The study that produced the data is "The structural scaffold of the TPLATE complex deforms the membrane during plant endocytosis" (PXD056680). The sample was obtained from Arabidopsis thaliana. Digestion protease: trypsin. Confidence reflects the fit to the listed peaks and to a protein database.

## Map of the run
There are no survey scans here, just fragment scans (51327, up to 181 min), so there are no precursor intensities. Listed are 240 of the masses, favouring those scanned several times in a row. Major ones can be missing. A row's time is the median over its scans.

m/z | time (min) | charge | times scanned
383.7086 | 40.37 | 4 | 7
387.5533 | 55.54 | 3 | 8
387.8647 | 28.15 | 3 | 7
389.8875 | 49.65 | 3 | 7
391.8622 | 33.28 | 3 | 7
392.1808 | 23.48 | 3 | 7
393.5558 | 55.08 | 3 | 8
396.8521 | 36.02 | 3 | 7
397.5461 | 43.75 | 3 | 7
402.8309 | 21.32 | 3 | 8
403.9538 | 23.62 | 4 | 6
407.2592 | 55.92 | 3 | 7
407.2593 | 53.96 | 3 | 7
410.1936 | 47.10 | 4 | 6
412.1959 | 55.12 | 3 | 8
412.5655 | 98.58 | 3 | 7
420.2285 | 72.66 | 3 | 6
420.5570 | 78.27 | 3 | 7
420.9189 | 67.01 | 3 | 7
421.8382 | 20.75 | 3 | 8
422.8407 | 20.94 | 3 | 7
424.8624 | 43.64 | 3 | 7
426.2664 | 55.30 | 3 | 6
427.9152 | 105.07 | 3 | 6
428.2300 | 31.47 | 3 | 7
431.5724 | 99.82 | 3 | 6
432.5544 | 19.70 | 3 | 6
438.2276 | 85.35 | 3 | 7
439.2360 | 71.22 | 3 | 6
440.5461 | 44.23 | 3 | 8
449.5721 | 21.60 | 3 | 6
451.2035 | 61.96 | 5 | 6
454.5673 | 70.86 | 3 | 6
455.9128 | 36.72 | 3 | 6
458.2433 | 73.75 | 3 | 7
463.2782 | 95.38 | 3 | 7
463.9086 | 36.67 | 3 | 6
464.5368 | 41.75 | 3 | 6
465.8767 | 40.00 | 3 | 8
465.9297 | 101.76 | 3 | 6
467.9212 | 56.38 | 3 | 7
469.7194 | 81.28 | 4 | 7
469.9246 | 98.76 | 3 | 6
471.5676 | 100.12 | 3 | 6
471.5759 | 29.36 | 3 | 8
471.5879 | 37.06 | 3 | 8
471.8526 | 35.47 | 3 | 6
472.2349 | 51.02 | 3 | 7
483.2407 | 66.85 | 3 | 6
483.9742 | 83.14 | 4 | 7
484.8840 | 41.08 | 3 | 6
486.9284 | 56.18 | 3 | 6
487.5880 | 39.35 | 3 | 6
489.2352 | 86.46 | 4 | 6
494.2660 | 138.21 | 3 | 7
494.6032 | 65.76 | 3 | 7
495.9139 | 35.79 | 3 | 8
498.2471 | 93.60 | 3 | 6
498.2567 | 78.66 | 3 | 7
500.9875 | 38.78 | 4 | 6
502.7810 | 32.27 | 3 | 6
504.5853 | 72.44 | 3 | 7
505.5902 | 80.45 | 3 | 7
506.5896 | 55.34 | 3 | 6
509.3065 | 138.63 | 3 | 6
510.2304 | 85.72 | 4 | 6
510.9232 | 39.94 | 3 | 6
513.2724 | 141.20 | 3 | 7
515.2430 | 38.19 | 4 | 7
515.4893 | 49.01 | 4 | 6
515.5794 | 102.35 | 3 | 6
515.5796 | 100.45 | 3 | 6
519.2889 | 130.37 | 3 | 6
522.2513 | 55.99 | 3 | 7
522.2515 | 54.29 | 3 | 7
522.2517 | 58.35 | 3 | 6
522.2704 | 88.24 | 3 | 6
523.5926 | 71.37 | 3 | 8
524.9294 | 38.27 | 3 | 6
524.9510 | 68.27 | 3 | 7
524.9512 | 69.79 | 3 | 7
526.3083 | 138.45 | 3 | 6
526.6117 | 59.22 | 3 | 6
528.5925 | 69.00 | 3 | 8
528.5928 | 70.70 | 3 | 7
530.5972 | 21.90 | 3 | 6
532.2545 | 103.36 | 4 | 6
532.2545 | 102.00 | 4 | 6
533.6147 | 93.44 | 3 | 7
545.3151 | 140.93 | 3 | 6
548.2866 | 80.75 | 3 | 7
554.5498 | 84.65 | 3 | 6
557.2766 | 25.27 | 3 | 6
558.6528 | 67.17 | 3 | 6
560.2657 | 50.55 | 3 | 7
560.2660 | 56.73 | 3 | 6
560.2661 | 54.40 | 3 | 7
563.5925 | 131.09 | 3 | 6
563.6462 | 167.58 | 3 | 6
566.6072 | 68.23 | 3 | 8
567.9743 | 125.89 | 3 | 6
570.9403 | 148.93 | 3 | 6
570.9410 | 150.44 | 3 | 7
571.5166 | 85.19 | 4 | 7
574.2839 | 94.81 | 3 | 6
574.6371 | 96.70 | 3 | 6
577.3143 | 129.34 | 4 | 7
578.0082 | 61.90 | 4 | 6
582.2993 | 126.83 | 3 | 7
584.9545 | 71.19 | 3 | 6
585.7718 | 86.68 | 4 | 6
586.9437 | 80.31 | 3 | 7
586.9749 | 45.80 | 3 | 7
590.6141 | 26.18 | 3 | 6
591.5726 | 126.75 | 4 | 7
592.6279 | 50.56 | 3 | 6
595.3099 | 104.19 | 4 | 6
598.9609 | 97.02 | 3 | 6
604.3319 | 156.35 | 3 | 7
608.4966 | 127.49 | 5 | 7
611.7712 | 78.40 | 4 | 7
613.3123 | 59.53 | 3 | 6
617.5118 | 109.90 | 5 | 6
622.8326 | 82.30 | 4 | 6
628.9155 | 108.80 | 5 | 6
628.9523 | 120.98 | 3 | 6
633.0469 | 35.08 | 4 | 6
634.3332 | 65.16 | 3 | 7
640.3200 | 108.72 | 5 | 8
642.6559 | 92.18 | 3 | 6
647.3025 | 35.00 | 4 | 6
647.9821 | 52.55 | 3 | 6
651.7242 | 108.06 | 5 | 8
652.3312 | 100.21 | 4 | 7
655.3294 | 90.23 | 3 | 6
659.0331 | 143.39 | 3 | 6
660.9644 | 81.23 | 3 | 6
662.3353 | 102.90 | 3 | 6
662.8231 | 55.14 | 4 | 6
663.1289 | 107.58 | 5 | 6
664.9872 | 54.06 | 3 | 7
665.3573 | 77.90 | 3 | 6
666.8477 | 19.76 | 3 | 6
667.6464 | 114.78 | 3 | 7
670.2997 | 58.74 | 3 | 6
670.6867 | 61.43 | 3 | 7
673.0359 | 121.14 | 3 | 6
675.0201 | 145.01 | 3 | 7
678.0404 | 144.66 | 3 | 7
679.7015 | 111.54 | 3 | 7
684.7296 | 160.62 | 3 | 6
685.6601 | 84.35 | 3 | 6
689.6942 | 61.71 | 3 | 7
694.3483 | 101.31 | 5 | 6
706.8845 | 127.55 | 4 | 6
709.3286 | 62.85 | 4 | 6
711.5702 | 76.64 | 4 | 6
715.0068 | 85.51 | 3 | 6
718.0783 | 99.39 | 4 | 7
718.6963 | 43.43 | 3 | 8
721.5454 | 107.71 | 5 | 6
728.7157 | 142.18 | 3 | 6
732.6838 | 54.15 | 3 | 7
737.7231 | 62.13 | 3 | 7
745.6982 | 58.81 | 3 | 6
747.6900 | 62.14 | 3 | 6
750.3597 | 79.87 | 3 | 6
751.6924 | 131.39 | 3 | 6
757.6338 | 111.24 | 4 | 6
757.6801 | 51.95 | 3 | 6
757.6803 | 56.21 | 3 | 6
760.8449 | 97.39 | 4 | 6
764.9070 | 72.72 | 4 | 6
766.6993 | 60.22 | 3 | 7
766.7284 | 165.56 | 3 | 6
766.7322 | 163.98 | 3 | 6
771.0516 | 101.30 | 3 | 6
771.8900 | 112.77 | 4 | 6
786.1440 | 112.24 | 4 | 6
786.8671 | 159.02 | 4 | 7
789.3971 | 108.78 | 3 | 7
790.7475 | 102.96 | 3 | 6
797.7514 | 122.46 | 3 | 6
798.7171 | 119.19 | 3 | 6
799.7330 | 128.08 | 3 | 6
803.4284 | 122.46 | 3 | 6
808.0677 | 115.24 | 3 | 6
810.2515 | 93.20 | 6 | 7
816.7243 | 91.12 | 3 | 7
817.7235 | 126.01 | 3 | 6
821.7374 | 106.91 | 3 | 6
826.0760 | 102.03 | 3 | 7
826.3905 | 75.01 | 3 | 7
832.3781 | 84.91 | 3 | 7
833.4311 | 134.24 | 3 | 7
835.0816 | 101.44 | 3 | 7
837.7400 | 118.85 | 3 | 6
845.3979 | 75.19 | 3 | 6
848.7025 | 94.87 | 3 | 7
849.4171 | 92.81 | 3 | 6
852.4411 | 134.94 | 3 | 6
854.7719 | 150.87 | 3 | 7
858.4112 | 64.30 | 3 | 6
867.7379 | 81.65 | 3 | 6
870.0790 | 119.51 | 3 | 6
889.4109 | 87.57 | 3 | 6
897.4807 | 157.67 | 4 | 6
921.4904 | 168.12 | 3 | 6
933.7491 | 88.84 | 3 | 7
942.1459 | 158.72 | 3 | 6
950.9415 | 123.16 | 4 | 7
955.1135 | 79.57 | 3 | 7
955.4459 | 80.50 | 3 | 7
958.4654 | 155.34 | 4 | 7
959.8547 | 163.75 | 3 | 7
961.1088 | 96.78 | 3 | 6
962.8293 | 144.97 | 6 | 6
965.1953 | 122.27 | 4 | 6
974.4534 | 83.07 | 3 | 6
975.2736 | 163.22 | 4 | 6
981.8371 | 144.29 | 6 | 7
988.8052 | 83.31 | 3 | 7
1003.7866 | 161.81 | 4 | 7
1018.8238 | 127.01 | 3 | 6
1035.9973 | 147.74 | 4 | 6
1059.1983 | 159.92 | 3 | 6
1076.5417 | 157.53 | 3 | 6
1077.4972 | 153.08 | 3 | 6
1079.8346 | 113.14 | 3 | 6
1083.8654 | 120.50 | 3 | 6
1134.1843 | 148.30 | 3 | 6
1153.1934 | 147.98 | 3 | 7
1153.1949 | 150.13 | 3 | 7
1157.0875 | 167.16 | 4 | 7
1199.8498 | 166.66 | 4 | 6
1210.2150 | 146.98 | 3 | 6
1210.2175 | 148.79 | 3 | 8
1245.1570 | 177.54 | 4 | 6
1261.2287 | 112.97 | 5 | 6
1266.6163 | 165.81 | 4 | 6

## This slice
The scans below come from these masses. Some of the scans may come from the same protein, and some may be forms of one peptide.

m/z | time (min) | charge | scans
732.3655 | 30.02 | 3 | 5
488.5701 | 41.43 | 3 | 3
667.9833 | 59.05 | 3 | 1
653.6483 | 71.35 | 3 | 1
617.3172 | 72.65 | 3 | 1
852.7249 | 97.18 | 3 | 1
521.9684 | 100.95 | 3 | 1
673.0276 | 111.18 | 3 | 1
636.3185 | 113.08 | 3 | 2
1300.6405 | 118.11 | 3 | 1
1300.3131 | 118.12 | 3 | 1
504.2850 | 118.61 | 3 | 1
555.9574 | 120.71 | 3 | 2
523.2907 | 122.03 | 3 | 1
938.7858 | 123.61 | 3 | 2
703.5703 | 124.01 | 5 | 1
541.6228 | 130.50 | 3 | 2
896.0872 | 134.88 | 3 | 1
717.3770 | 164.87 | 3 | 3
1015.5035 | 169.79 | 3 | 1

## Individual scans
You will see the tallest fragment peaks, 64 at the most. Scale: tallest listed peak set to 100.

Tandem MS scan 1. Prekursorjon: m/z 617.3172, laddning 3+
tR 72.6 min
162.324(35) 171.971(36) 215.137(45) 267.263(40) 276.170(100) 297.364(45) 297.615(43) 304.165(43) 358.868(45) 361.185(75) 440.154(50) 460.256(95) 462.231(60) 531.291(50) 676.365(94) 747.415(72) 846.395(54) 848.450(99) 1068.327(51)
Peak labels:
462.231  y4+
676.365  y6+ +TL
848.450  y8+ +TA
304.165  b2+ +[Carbamidomethyl]-VF
361.185  b3+ +G
460.256  b4+ +V
531.291  b5+ +A
276.170  a2+
215.137  TL internal
Rank 1: [Carbamidomethyl]-VFGVAPGSTETATLEASR
Match confidence: weak
Competing matches: n/a

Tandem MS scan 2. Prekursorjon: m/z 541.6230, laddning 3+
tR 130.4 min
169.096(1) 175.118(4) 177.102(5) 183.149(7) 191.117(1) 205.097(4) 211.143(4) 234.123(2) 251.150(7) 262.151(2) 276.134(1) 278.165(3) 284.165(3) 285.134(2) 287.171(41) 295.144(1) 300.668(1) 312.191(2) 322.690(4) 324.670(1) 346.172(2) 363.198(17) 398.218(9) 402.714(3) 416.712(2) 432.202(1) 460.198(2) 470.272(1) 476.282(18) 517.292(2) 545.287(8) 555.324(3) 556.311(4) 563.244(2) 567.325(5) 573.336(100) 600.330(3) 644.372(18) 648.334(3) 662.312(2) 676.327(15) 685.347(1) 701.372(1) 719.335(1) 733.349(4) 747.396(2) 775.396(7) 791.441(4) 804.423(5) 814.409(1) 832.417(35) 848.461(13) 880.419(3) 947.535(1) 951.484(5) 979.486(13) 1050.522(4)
Peak labels:
175.118  y1+ +R
262.151  y2+ +S
363.198  y3+ +T
476.282  y4+ +L
573.336  y5+ +P
287.171  y5++
644.372  y6+ +A
322.690  y6++
791.441  y7+ +F
848.461  y8+ +G
947.535  y9+ +V
251.150  b2+ +LH
398.218  b3+ +F
545.287  b4+ +F
676.327  b5+ +M
775.396  b6+ +V
832.417  b7+ +G
416.712  b7++
979.486  b8+ +F
1050.522  b9+ +A
346.172  y3-NH3+
555.324  y5-H2O+
556.311  y5-NH3+
278.165  y5-H2O++
814.409  b7-H2O+
517.292  a4+
648.334  a5+
747.396  a6+
804.423  a7+
951.484  a8+
169.096  AP internal
177.102  GF-CO internal
183.149  PL-CO internal
205.097  GF internal
211.143  PL internal
276.134  GFA internal
285.134  HF internal
295.144  FF internal
312.191  PLT internal
432.202  HFF internal
563.244  HFFM internal
Rank 1: LHFFMVGFAPLTSR
Match confidence: very strong
Competing matches: n/a

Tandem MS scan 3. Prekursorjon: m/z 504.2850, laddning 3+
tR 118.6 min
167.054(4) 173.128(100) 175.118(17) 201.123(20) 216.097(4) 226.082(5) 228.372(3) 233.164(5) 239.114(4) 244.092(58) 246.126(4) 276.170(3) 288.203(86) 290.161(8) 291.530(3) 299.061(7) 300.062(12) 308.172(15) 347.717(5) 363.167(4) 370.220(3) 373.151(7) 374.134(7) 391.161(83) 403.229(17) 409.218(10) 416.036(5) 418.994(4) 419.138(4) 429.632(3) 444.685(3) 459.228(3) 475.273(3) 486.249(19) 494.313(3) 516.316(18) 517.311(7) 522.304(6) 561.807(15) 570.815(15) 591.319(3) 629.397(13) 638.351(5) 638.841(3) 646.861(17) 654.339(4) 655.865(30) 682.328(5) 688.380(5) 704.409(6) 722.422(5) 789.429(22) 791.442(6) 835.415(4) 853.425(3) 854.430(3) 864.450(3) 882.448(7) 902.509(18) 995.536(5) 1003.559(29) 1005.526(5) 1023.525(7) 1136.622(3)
Peak labels:
175.118  y1+ +R
288.203  y2+ +I
403.229  y3+ +D
516.316  y4+ +L
629.397  y5+ +L
789.429  y6+ +C[Carbamidomethyl]
902.509  y7+ +L
1003.559  y8+ +T
570.815  y9++ +H
655.865  y11++ +GL
475.273  y12+++ +L
201.123  b2+ +SL
722.422  b7+
882.448  b8+ +C[Carbamidomethyl]
995.536  b9+ +L
561.807  y9-H2O++
646.861  y11-H2O++
591.319  b6-H2O+
704.409  b7-H2O+
173.128  a2+
239.114  HT internal
308.172  GLH internal
409.218  GLHT internal
Rank 1: SLGLHTLC[Carbamidomethyl]LLDIR
Match confidence: very strong
Competing matches: n/a

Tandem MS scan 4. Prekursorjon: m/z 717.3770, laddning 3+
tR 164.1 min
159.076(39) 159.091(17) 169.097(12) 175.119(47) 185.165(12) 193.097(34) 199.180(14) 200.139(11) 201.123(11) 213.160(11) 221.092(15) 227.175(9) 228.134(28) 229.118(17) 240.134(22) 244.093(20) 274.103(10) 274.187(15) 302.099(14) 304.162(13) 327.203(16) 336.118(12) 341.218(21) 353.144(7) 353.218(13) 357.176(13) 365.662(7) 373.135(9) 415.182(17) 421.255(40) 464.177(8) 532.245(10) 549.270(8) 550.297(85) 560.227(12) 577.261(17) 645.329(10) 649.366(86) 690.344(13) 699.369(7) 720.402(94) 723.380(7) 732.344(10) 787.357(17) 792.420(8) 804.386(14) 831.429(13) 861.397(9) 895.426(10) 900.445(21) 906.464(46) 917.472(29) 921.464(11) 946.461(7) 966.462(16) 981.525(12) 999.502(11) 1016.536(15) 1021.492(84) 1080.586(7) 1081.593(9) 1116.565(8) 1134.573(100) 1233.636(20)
Peak labels:
175.119  y1+ +R
274.187  y2+ +V
421.255  y3+ +F
550.297  y4+ +E
649.366  y5+ +V
720.402  y6+ +A
906.464  y7+ +E[Carbamidomethyl]
1021.492  y8+ +D
1134.573  y9+ +L
1233.636  y10+ +V
221.092  b2+ +GY
336.118  b3+ +D
464.177  b4+ +Q
577.261  b5+ +L
690.344  b6+ +L
804.386  b7+ +N
917.472  b8+ +L
1016.536  b9+ +V
1116.565  y9-H2O+
787.357  b7-NH3+
900.445  b8-NH3+
193.097  a2+
549.270  a5+
185.165  LV-CO internal
199.180  LL-CO internal
200.139  LN-CO internal
201.123  LD-CO internal
213.160  LV internal
227.175  LL internal
228.134  LN internal
229.118  LD internal
244.093  DQ internal
274.103  DE[Carbamidomethyl]-CO internal
302.099  DE[Carbamidomethyl] internal
327.203  NLV internal
341.218  LLN internal
357.176  DQL internal
373.135  DE[Carbamidomethyl]A internal
415.182  LDE[Carbamidomethyl] internal
Rank 1: GYDQLLNLVLDE[Carbamidomethyl]AVEFVR
Match confidence: strong
Competing matches: n/a

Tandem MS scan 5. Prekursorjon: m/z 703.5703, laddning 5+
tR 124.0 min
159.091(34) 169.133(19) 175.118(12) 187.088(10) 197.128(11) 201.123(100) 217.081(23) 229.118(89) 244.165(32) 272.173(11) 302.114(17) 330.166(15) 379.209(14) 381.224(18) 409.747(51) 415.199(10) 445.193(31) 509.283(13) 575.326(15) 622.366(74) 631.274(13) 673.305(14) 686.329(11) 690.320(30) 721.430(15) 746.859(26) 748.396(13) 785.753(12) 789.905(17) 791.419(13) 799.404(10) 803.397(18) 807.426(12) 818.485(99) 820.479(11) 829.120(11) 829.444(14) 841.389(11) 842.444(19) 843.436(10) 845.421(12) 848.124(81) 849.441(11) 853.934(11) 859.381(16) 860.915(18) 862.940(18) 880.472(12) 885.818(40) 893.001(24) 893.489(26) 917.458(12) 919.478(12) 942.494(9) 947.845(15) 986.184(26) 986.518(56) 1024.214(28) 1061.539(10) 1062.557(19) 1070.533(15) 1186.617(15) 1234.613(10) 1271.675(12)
Peak labels:
244.165  y2+ +PK
381.224  y3+ +H
509.283  y4+ +Q
622.366  y5+ +L
721.430  y6+ +V
818.485  y7+ +P
409.747  y7++
893.001  y15++
791.419  y20+++
829.120  y21+++ +I
1271.675  y22++ +G
848.124  y22+++
885.818  y23+++ +L
947.845  y24+++ +W
986.184  y25+++ +D
229.118  b2+ +VE
330.166  b3+ +T
445.193  b4+ +D
673.305  b6+ +ID
859.381  b7+ +W
201.123  a2+
169.133  PV-CO internal
197.128  PV internal
217.081  TD internal
302.114  DW internal
379.209  LQH internal
415.199  IDW internal
575.326  PVLQH internal
159.091  immonium W
986.518  y25+++ 13C
Rank 1: VETDIDWLGIEESNKPIREELTQPVLQHPK
Match confidence: very strong
Competing matches: n/a

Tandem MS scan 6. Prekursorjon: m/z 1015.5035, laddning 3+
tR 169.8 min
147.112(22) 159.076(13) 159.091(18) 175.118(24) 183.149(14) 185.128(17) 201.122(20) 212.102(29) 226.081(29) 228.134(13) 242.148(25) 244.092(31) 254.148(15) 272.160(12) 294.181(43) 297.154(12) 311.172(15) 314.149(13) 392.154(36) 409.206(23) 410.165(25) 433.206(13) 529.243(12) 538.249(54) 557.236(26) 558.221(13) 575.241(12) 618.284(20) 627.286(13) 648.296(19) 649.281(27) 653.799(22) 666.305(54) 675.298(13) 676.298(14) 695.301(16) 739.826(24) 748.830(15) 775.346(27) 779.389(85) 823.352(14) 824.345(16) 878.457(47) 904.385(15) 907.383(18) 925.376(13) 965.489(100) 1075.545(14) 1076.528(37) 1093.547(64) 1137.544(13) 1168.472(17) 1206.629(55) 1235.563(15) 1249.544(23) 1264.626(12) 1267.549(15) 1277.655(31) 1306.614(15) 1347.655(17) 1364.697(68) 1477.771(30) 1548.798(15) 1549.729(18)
Peak labels:
147.112  y1+ +K
294.181  y2+ +F
409.206  y3+ +D
538.249  y4+ +E
666.305  y5+ +Q
779.389  y6+ +L
878.457  y7+ +V
965.489  y8+ +S
1093.547  y9+ +Q
1206.629  y10+ +L
1277.655  y11+ +A
1364.697  y12+ +S
1477.771  y13+ +I
244.092  b2+ +EN
575.241  b5+ +PSF
823.352  b7+ +TF
1168.472  b10+ +DET
1267.549  b11+ +V
648.296  y5-H2O+
649.281  y5-NH3+
1075.545  y9-H2O+
1076.528  y9-NH3+
226.081  b2-H2O+
410.165  b4-H2O+
557.236  b5-H2O+
558.221  b5-NH3+
159.076  SA internal
185.128  AI internal
201.122  TV internal
212.102  NP internal
228.134  VQ internal
242.148  LQ internal
254.148  AIS-H2O internal
272.160  AIS internal
433.206  PSFT internal
695.301  PSFTFD internal
Rank 1: ENPSFTFDETVQTAISALQSVLQEDFK
Match confidence: strong
Competing matches: n/a

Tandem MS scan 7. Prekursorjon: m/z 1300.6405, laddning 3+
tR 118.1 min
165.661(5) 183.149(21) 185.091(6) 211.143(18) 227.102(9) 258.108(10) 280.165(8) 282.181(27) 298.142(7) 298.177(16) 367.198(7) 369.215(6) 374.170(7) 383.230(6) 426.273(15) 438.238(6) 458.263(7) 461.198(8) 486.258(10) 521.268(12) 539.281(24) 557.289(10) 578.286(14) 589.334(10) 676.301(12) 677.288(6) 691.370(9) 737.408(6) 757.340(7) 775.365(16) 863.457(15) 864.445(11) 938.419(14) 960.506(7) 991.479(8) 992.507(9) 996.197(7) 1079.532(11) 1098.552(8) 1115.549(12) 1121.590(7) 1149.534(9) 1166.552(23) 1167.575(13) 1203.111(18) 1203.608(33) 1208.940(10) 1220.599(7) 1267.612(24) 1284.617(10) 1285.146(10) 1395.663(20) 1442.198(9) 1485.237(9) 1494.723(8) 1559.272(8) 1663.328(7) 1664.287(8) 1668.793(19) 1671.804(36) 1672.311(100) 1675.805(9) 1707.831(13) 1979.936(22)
Peak labels:
578.286  y5+
691.370  y6+ +L
863.457  y8+ +AT
992.507  y9+ +E
1079.532  y10+ +S
1166.552  y11+ +S
1267.612  y12+ +T
1395.663  y13+ +Q
1494.723  y14+ +V
1668.793  y16+ +SS
1979.936  y19+ +PVD
1203.111  y23++
1442.198  y27++
1559.272  y29++ +FS
1672.311  y31++ +PE
1707.831  y32++ +A
1208.940  y34+++ +PL
486.258  b5+
557.289  b6+ +A
1203.608  b23++
1149.534  y11-NH3+
1663.328  y31-H2O++
258.108  b3-H2O+
539.281  b6-H2O+
458.263  a5+
183.149  PL-CO internal
185.091  SP internal
211.143  PL internal
227.102  PE internal
280.165  SPL-H2O internal
282.181  PLA internal
298.142  APE internal
298.177  SPL internal
369.215  SPLA internal
374.170  PEF internal
426.273  PLSK internal
Rank 1: TSSPLAPEFSSQ[Deamidated]VYPLSKPVDSSVQTSSEATLNTTSR
Match confidence: weak
Competing matches: n/a

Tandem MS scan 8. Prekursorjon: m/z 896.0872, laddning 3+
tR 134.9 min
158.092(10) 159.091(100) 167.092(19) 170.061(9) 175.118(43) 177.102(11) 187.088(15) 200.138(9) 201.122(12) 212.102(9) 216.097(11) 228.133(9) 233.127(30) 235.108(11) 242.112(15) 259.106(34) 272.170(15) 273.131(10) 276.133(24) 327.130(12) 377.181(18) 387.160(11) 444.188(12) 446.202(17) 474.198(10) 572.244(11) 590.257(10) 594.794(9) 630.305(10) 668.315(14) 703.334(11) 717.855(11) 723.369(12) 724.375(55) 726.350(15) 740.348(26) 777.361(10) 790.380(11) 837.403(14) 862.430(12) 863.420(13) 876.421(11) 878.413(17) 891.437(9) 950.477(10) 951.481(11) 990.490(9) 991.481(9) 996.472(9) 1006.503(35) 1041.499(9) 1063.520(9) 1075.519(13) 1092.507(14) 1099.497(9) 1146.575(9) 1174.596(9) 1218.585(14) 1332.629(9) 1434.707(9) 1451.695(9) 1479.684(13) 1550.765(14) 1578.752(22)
Peak labels:
276.133  y2+ +WA
242.112  b3+ +SGP
590.257  b6+ +YGQ
703.334  b7+ +I
1006.503  b9+ +FR
1218.585  b11+ +PD
1332.629  b12+ +N
1479.684  b13+ +F
740.348  b13++
1578.752  b14+ +V
863.420  b15++ +F
1063.520  b20++
387.160  b4-H2O+
444.188  b5-H2O+
572.244  b6-H2O+
1451.695  a13+
1550.765  a14+
216.097  SGA internal
327.130  PDN internal
446.202  PYGQ internal
474.198  PDNF internal
159.091  immonium W
Rank 1: SGPYGQIFRPDNFVFGQSGAGNNWA
Match confidence: strong
Competing matches: n/a

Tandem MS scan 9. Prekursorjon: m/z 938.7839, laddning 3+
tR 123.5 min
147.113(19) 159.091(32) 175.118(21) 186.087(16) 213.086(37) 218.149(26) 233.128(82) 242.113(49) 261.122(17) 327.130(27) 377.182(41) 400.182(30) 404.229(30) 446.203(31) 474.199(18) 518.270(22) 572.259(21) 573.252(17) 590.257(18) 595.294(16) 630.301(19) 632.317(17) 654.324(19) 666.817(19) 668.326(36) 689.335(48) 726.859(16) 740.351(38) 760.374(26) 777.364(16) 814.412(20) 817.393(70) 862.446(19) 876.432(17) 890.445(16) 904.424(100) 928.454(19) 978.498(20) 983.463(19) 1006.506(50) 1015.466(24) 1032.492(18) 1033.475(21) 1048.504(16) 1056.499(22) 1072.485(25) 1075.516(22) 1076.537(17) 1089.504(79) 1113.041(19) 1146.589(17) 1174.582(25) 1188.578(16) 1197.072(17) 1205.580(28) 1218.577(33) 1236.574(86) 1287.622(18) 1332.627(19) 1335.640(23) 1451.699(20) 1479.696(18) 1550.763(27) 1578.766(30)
Relative to scan 8, this peptide measures about 128.09 Da heavier. Recurring here: scan 8's b3+, b6+, b9+, b11+, b12+, b13+, b13++ and b14+. Shifted by that mass: scan 8's y2+ to 404.229 (y3+ here).
Peak labels:
147.113  y1+ +K
218.149  y2+ +A
404.229  y3+ +W
518.270  y4+ +N
632.317  y5+ +N
689.335  y6+ +G
760.374  y7+ +A
817.393  y8+ +G
904.424  y9+ +S
1089.504  y11+ +GQ
1236.574  y12+ +F
1335.640  y13+ +V
668.326  y13++
1056.499  y19++
1113.041  y20++ +I
1205.580  y22++ +GQ
242.113  b3+ +SGP
590.257  b6+ +YGQ
1006.506  b9+ +IFR
1218.577  b11+ +PD
1332.627  b12+ +N
666.817  b12++
1479.696  b13+ +F
740.351  b13++
1578.766  b14+ +V
1072.485  y11-NH3+
1451.699  a13+
1550.763  a14+
186.087  GQ internal
213.086  PD internal
233.128  PY-CO internal
261.122  PY internal
327.130  PDN internal
446.203  PYGQ internal
474.199  PDNF internal
159.091  immonium W
Rank 1: SGPYGQIFRPDNFVFGQSGAGNNWAK
Match confidence: very strong
Competing matches: n/a

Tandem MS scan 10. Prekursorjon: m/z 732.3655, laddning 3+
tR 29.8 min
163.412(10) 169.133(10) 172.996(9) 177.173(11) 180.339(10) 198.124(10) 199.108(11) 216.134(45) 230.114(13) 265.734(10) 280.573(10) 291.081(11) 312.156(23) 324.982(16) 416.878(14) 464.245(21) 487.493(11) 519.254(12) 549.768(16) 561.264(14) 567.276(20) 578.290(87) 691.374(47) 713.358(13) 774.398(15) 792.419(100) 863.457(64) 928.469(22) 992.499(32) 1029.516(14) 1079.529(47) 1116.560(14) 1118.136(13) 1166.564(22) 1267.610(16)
Peak labels:
464.245  y4+
578.290  y5+ +N
691.374  y6+ +L
792.419  y7+ +T
863.457  y8+ +A
992.499  y9+ +E
1079.529  y10+ +S
1166.564  y11+ +S
1267.610  y12+ +T
216.134  b2+ +SK
928.469  b9+
1029.516  b10+ +T
1116.560  b11+ +S
561.264  y5-NH3+
198.124  b2-H2O+
199.108  b2-NH3+
549.768  b11-H2O++
230.114  QT internal
312.156  PVD internal
Rank 1: SKPVDSSVQTSSEATLNTTSR
Match confidence: very strong
Competing matches: n/a

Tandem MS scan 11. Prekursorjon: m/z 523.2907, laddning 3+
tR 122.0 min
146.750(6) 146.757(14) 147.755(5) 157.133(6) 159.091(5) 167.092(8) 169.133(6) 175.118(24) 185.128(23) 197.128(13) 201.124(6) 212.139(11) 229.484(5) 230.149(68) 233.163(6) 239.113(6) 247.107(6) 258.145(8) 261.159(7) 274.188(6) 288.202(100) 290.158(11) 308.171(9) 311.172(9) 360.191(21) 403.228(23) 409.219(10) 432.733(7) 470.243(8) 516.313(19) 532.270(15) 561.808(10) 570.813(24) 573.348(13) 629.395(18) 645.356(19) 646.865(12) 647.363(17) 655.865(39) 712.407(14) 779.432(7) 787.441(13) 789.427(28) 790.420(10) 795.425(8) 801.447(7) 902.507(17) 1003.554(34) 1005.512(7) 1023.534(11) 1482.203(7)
Compared with scan 3, this peptide measures about 57.02 Da heavier. Shared peaks include scan 3's y3+, y4+, y5+, y6+, y7+, y8+, y9++ and y11++. Moved by the same mass: that scan's b2+ to 258.145, b7+ to 779.432.
Peak labels:
175.118  y1+ +R
288.202  y2+ +I
403.228  y3+ +D
516.313  y4+ +L
629.395  y5+ +L
789.427  y6+ +C[Carbamidomethyl]
902.507  y7+ +L
1003.554  y8+ +T
570.813  y9++ +H
655.865  y11++ +GL
712.407  y12++ +L
258.145  b2+ +[Carbamidomethyl]-SL
779.432  b7+
470.243  b8++ +C[Carbamidomethyl]
561.808  y9-H2O++
646.865  y11-H2O++
230.149  a2+
239.113  HT internal
308.171  GLH internal
409.219  GLHT internal
647.363  y11-H2O++ 13C
Rank 1: [Carbamidomethyl]-SLGLHTLC[Carbamidomethyl]LLDIR
Match confidence: moderate
Competing matches: n/a

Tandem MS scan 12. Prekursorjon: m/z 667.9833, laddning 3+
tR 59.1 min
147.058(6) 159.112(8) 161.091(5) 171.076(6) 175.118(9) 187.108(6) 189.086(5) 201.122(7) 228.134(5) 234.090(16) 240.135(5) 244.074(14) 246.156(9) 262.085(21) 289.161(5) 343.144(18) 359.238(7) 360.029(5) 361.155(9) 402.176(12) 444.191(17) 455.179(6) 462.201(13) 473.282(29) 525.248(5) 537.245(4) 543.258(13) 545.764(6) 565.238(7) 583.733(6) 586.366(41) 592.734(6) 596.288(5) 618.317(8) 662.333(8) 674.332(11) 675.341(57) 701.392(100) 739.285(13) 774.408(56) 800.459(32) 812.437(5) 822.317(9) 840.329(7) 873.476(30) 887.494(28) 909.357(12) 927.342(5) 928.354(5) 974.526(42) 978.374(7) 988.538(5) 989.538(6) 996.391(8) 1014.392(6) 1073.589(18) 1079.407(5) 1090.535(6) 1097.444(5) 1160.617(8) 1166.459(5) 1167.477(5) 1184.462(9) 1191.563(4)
Peak labels: no assignments
Rank 1: unidentified

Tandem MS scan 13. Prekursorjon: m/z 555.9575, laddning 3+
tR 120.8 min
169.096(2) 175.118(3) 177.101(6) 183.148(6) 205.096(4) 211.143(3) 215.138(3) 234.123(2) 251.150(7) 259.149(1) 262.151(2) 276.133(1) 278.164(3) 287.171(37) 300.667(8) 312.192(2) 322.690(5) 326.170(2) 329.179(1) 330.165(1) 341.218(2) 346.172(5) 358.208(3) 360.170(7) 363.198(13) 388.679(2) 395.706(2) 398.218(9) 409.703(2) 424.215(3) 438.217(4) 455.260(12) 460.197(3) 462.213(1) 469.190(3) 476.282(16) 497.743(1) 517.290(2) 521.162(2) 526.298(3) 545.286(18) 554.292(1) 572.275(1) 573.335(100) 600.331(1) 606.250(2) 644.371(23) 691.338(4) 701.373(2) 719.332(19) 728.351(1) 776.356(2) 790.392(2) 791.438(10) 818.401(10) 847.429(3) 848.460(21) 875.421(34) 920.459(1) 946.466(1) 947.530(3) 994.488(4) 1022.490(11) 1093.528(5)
Peak labels: no assignments
Rank 1: none found

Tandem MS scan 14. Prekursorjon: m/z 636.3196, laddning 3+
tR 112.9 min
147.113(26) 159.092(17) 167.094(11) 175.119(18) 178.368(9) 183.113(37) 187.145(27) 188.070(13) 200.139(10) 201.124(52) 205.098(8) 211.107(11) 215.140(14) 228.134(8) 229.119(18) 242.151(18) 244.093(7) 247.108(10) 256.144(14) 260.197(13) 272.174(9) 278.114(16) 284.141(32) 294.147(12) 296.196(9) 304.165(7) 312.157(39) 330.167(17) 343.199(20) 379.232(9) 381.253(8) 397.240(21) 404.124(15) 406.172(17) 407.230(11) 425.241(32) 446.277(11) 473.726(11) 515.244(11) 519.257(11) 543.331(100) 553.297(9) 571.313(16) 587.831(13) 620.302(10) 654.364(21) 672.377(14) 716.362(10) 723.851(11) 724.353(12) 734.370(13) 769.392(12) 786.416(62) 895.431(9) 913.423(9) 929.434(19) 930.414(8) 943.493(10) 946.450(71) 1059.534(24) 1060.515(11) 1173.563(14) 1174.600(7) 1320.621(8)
Peak labels:
147.113  y1+ +K
260.197  y2+ +I
446.277  y3+ +W
543.331  y4+ +P
672.377  y5+ +E
786.416  y6+ +N
946.450  y7+ +C[Carbamidomethyl]
473.726  y7++
1059.534  y8+ +L
1173.563  y9+ +N
229.119  b2+ +EV
330.167  b3+ +T
571.313  b5+ +IQ
734.370  b6+ +Y
654.364  y5-H2O+
769.392  y6-NH3+
723.851  y11-H2O++
211.107  b2-H2O+
312.157  b3-H2O+
425.241  b4-H2O+
553.297  b5-H2O+
716.362  b6-H2O+
943.493  b8-H2O+
201.124  a2+
187.145  TI-CO internal
200.139  NL-CO internal
215.140  TI internal
228.134  NL internal
242.151  IQ internal
244.093  NE internal
256.144  PW-CO internal
278.114  YN internal
284.141  PW internal
343.199  TIQ internal
404.124  C[Carbamidomethyl]NE internal
406.172  QYN internal
519.257  IQYN internal
159.092  immonium W
724.353  y11-H2O++ 13C
Rank 1: EVTIQYNLC[Carbamidomethyl]NEPWIK
Match confidence: very strong
Competing matches: n/a

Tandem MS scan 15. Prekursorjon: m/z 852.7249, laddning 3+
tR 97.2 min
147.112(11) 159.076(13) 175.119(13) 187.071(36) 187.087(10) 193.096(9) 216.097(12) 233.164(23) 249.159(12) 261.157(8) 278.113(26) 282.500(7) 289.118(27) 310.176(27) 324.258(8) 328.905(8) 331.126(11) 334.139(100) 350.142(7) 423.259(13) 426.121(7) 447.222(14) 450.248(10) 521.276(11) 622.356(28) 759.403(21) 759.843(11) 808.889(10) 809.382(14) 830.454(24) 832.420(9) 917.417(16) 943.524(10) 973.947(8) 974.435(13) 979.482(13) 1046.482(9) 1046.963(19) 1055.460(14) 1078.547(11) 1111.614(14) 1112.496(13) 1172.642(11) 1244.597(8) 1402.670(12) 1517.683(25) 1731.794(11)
Peak labels:
147.112  y1+ +K
310.176  y2+ +Y
423.259  y3+ +I
622.356  y5+ +AQ
759.403  y6+ +H
830.454  y7+ +A
943.524  y8+ +I
1402.670  y12+
1517.683  y13+ +D
808.889  y14++ +V
1731.794  y15+ +D
973.947  y17++ +NT
1055.460  y18++ +Y
187.071  b2+ +DA
334.139  b3+ +F
447.222  b4+ +I
521.276  y9-NH3++
1046.482  y18-H2O++
1046.963  y18-NH3++
159.076  a2+
216.097  NT internal
233.164  FI-CO internal
261.157  FI internal
278.113  YN internal
331.126  NTD internal
450.248  HAQI internal
Rank 1: DAFIYNTDVDDDNDIAHAQIYK
Match confidence: very strong
Competing matches: n/a

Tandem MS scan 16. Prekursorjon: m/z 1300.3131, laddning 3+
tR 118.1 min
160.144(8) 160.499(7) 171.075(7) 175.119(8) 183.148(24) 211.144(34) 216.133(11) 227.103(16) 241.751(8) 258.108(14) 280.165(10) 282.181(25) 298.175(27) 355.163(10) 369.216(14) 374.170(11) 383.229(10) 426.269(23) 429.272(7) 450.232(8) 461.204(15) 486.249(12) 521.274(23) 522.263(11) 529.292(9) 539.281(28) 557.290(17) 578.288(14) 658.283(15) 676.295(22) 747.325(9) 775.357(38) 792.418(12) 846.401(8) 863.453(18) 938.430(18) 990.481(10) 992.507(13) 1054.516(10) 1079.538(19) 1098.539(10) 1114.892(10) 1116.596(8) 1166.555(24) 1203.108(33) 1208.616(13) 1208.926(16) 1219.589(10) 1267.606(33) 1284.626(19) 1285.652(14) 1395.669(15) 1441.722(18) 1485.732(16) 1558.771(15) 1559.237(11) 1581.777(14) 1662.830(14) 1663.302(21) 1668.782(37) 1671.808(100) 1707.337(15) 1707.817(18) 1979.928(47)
Relative to scan 10, the neutral mass is about 1703.84 Da heavier. Shared peaks include scan 10's y5+, y7+, y8+, y9+, y10+, y11+ and y12+.
Peak labels:
175.119  y1+ +R
578.288  y5+
792.418  y7+ +TL
863.453  y8+ +A
992.507  y9+ +E
1079.538  y10+ +S
1166.555  y11+ +S
1267.606  y12+ +T
1395.669  y13+ +Q
1581.777  y15+ +SV
1668.782  y16+ +S
1979.928  y19+ +PVD
990.481  y19++
1054.516  y20++ +K
1284.626  y24++
1441.722  y27++ +SQV
1558.771  y29++ +FS
1671.808  y31++ +PE
1707.337  y32++ +A
486.249  b5+
557.290  b6+ +A
1203.108  b23++
1662.830  y31-H2O++
1663.302  y31-NH3++
171.075  b2-H2O+
258.108  b3-H2O+
355.163  b4-H2O+
539.281  b6-H2O+
183.148  PL-CO internal
211.144  PL internal
216.133  SK internal
227.103  PE internal
280.165  SPL-H2O internal
282.181  PLA internal
298.175  SPL internal
374.170  PEF internal
426.269  PLSK internal
461.204  PEFS internal
676.295  PEFSSQ internal
Rank 1: TSSPLAPEFSSQVYPLSKPVDSSVQTSSEATLNTTSR
Match confidence: very strong
Competing matches: n/a

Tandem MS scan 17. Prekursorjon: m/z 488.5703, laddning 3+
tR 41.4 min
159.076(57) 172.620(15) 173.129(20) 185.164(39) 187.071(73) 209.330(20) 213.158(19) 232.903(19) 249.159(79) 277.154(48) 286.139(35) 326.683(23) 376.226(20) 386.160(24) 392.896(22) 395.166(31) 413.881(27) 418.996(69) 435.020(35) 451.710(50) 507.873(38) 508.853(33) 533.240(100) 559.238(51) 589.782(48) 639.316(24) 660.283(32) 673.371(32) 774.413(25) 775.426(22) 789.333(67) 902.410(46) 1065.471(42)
Peak labels:
559.238  y4+
660.283  y5+ +T
789.333  y6+ +E
395.166  y6++
902.410  y7+ +L
451.710  y7++
1065.471  y8+ +Y
533.240  y8++
589.782  y9++ +L
639.316  y10++ +V
187.071  b2+ +GE
286.139  b3+ +V
386.160  y6-H2O++
159.076  a2+
185.164  VL-CO internal
213.158  VL internal
249.159  LY-CO internal
277.154  LY internal
Rank 1: GEVLYLETHSC[Carbamidomethyl]R
Match confidence: very strong
Competing matches: n/a

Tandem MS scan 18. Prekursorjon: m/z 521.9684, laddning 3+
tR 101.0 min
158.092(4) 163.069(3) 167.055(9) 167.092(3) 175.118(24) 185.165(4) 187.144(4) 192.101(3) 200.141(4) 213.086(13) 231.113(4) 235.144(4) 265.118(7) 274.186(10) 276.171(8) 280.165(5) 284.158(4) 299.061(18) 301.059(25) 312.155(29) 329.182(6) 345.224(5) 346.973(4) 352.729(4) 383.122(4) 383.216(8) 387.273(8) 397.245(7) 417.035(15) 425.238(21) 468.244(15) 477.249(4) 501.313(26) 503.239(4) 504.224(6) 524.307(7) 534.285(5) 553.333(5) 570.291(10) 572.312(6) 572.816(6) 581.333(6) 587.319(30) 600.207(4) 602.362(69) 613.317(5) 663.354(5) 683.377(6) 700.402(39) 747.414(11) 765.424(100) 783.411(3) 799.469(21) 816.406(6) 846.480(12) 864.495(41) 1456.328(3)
Peak labels:
175.118  y1+ +R
274.186  y2+ +V
387.273  y3+ +L
501.313  y4+ +N
602.362  y5+ +T
765.424  y6+ +Y
383.216  y6++
864.495  y7+ +V
276.171  b2+ +FK
587.319  b5+ +PDV
700.402  b6+ +I
799.469  b7+ +V
158.092  y1-NH3+
747.414  y6-H2O+
846.480  y7-H2O+
570.291  b5-NH3+
683.377  b6-NH3+
345.224  a3+
213.086  PD internal
265.118  YT internal
312.155  PDV internal
329.182  TNL internal
425.238  PDVI internal
524.307  PDVIV internal
Rank 1: FKPDVIVYTNLVR
Match confidence: very strong
Competing matches: n/a

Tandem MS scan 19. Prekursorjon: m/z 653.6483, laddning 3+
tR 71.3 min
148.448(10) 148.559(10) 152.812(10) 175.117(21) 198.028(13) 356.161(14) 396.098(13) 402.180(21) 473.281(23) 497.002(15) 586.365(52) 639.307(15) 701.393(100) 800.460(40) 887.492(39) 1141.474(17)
Peak labels:
175.117  y1+ +R
473.281  y4+ +NLA
586.365  y5+ +L
701.393  y6+ +D
800.460  y7+ +V
887.492  y8+ +S
402.180  b3+ +YTH
Rank 1: YTHYMTSSTSVDLNLAR
Match confidence: strong
Competing matches: n/a

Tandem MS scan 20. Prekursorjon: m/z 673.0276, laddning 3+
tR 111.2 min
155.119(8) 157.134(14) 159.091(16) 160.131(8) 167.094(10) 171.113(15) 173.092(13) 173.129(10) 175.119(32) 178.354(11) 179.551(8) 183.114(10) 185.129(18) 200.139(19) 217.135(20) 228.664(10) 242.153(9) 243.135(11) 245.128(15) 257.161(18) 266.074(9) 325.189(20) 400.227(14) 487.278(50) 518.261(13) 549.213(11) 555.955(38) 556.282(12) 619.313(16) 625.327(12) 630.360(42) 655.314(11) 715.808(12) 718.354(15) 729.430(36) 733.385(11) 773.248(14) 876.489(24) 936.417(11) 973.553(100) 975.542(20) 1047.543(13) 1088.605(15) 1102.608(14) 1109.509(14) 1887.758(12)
Peak labels:
175.119  y1+ +R
630.360  y5+
729.430  y6+ +V
876.489  y7+ +F
973.553  y8+ +P
487.278  y8++
1102.608  y9+ +E
185.129  b2+ +LA
257.161  y2-NH3+
157.134  a2+
173.092  AT internal
217.135  PF-CO internal
243.135  EI internal
245.128  PF internal
Rank 1: LATAQVETTEPFVNEIVR
Match confidence: strong
Competing matches: n/a

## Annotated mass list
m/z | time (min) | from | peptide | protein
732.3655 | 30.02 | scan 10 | SKPVDSSVQTSSEATLNTTSR | POQ
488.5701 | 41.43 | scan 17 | GEVLYLETHSC[Carbamidomethyl]R | hypothetical protein (A0A7G2F6T4)
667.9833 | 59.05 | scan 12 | no label | -
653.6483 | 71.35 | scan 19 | YTHYMTSSTSVDLNLAR | PCK1
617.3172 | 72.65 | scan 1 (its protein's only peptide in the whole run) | [Carbamidomethyl]-VFGVAPGSTETATLEASR (only a guess) | PP2AB1, if the peptide is right (rests on one peptide)
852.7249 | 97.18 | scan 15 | DAFIYNTDVDDDNDIAHAQIYK | POQ
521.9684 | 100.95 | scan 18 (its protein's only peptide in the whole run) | FKPDVIVYTNLVR | hypothetical protein (A0A7G2DWS4) (rests on one peptide)
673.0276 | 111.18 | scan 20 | LATAQVETTEPFVNEIVR | T6H20.50
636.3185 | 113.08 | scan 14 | EVTIQYNLC[Carbamidomethyl]NEPWIK | hypothetical protein (A0A7G2F6T4)
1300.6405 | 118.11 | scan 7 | TSSPLAPEFSSQ[Deamidated]VYPLSKPVDSSVQTSSEATLNTTSR (uncertain) | POQ, if the peptide is right
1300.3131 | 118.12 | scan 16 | TSSPLAPEFSSQVYPLSKPVDSSVQTSSEATLNTTSR | POQ
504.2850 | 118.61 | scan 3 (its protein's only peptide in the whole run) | SLGLHTLC[Carbamidomethyl]LLDIR | At4g31790 (rests on one peptide)
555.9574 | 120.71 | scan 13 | no label | -
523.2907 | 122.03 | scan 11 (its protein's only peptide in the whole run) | [Carbamidomethyl]-SLGLHTLC[Carbamidomethyl]LLDIR (uncertain) | At4g31790, if the peptide is right (rests on one peptide)
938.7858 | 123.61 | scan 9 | SGPYGQIFRPDNFVFGQSGAGNNWAK | TUBB7 (or a close relative)
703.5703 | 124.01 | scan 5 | VETDIDWLGIEESNKPIREELTQPVLQHPK | POQ
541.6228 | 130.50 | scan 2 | LHFFMVGFAPLTSR | TUBB7 (or a close relative)
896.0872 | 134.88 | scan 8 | SGPYGQIFRPDNFVFGQSGAGNNWA | TUBB7 (or a close relative)
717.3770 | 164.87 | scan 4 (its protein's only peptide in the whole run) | GYDQLLNLVLDE[Carbamidomethyl]AVEFVR | LSM7 (rests on one peptide)
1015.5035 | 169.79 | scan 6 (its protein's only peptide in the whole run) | ENPSFTFDETVQTAISALQSVLQEDFK | PAA1 (rests on one peptide)

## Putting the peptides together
- Scans 2, 8 and 9: 3 peptides of Tubulin beta-7 chain (TUBB7, P29515). These scans cover residues 78-103 and 263-276 of its 449 residues. Each could also come from a close relative.
- Scans 5, 10, 15 and 16: 4 peptides of Protein PAL OF QUIRKY (POQ, Q9LF06). These scans cover residues 158-187 and 406-464 of its 476 residues. Scan 7 may belong here too.
- Scans 14 and 17: 2 peptides of hypothetical protein (AT9943_LOCUS18664, A0A7G2F6T4). These scans cover residues 751-765 and 789-800 of its 966 residues.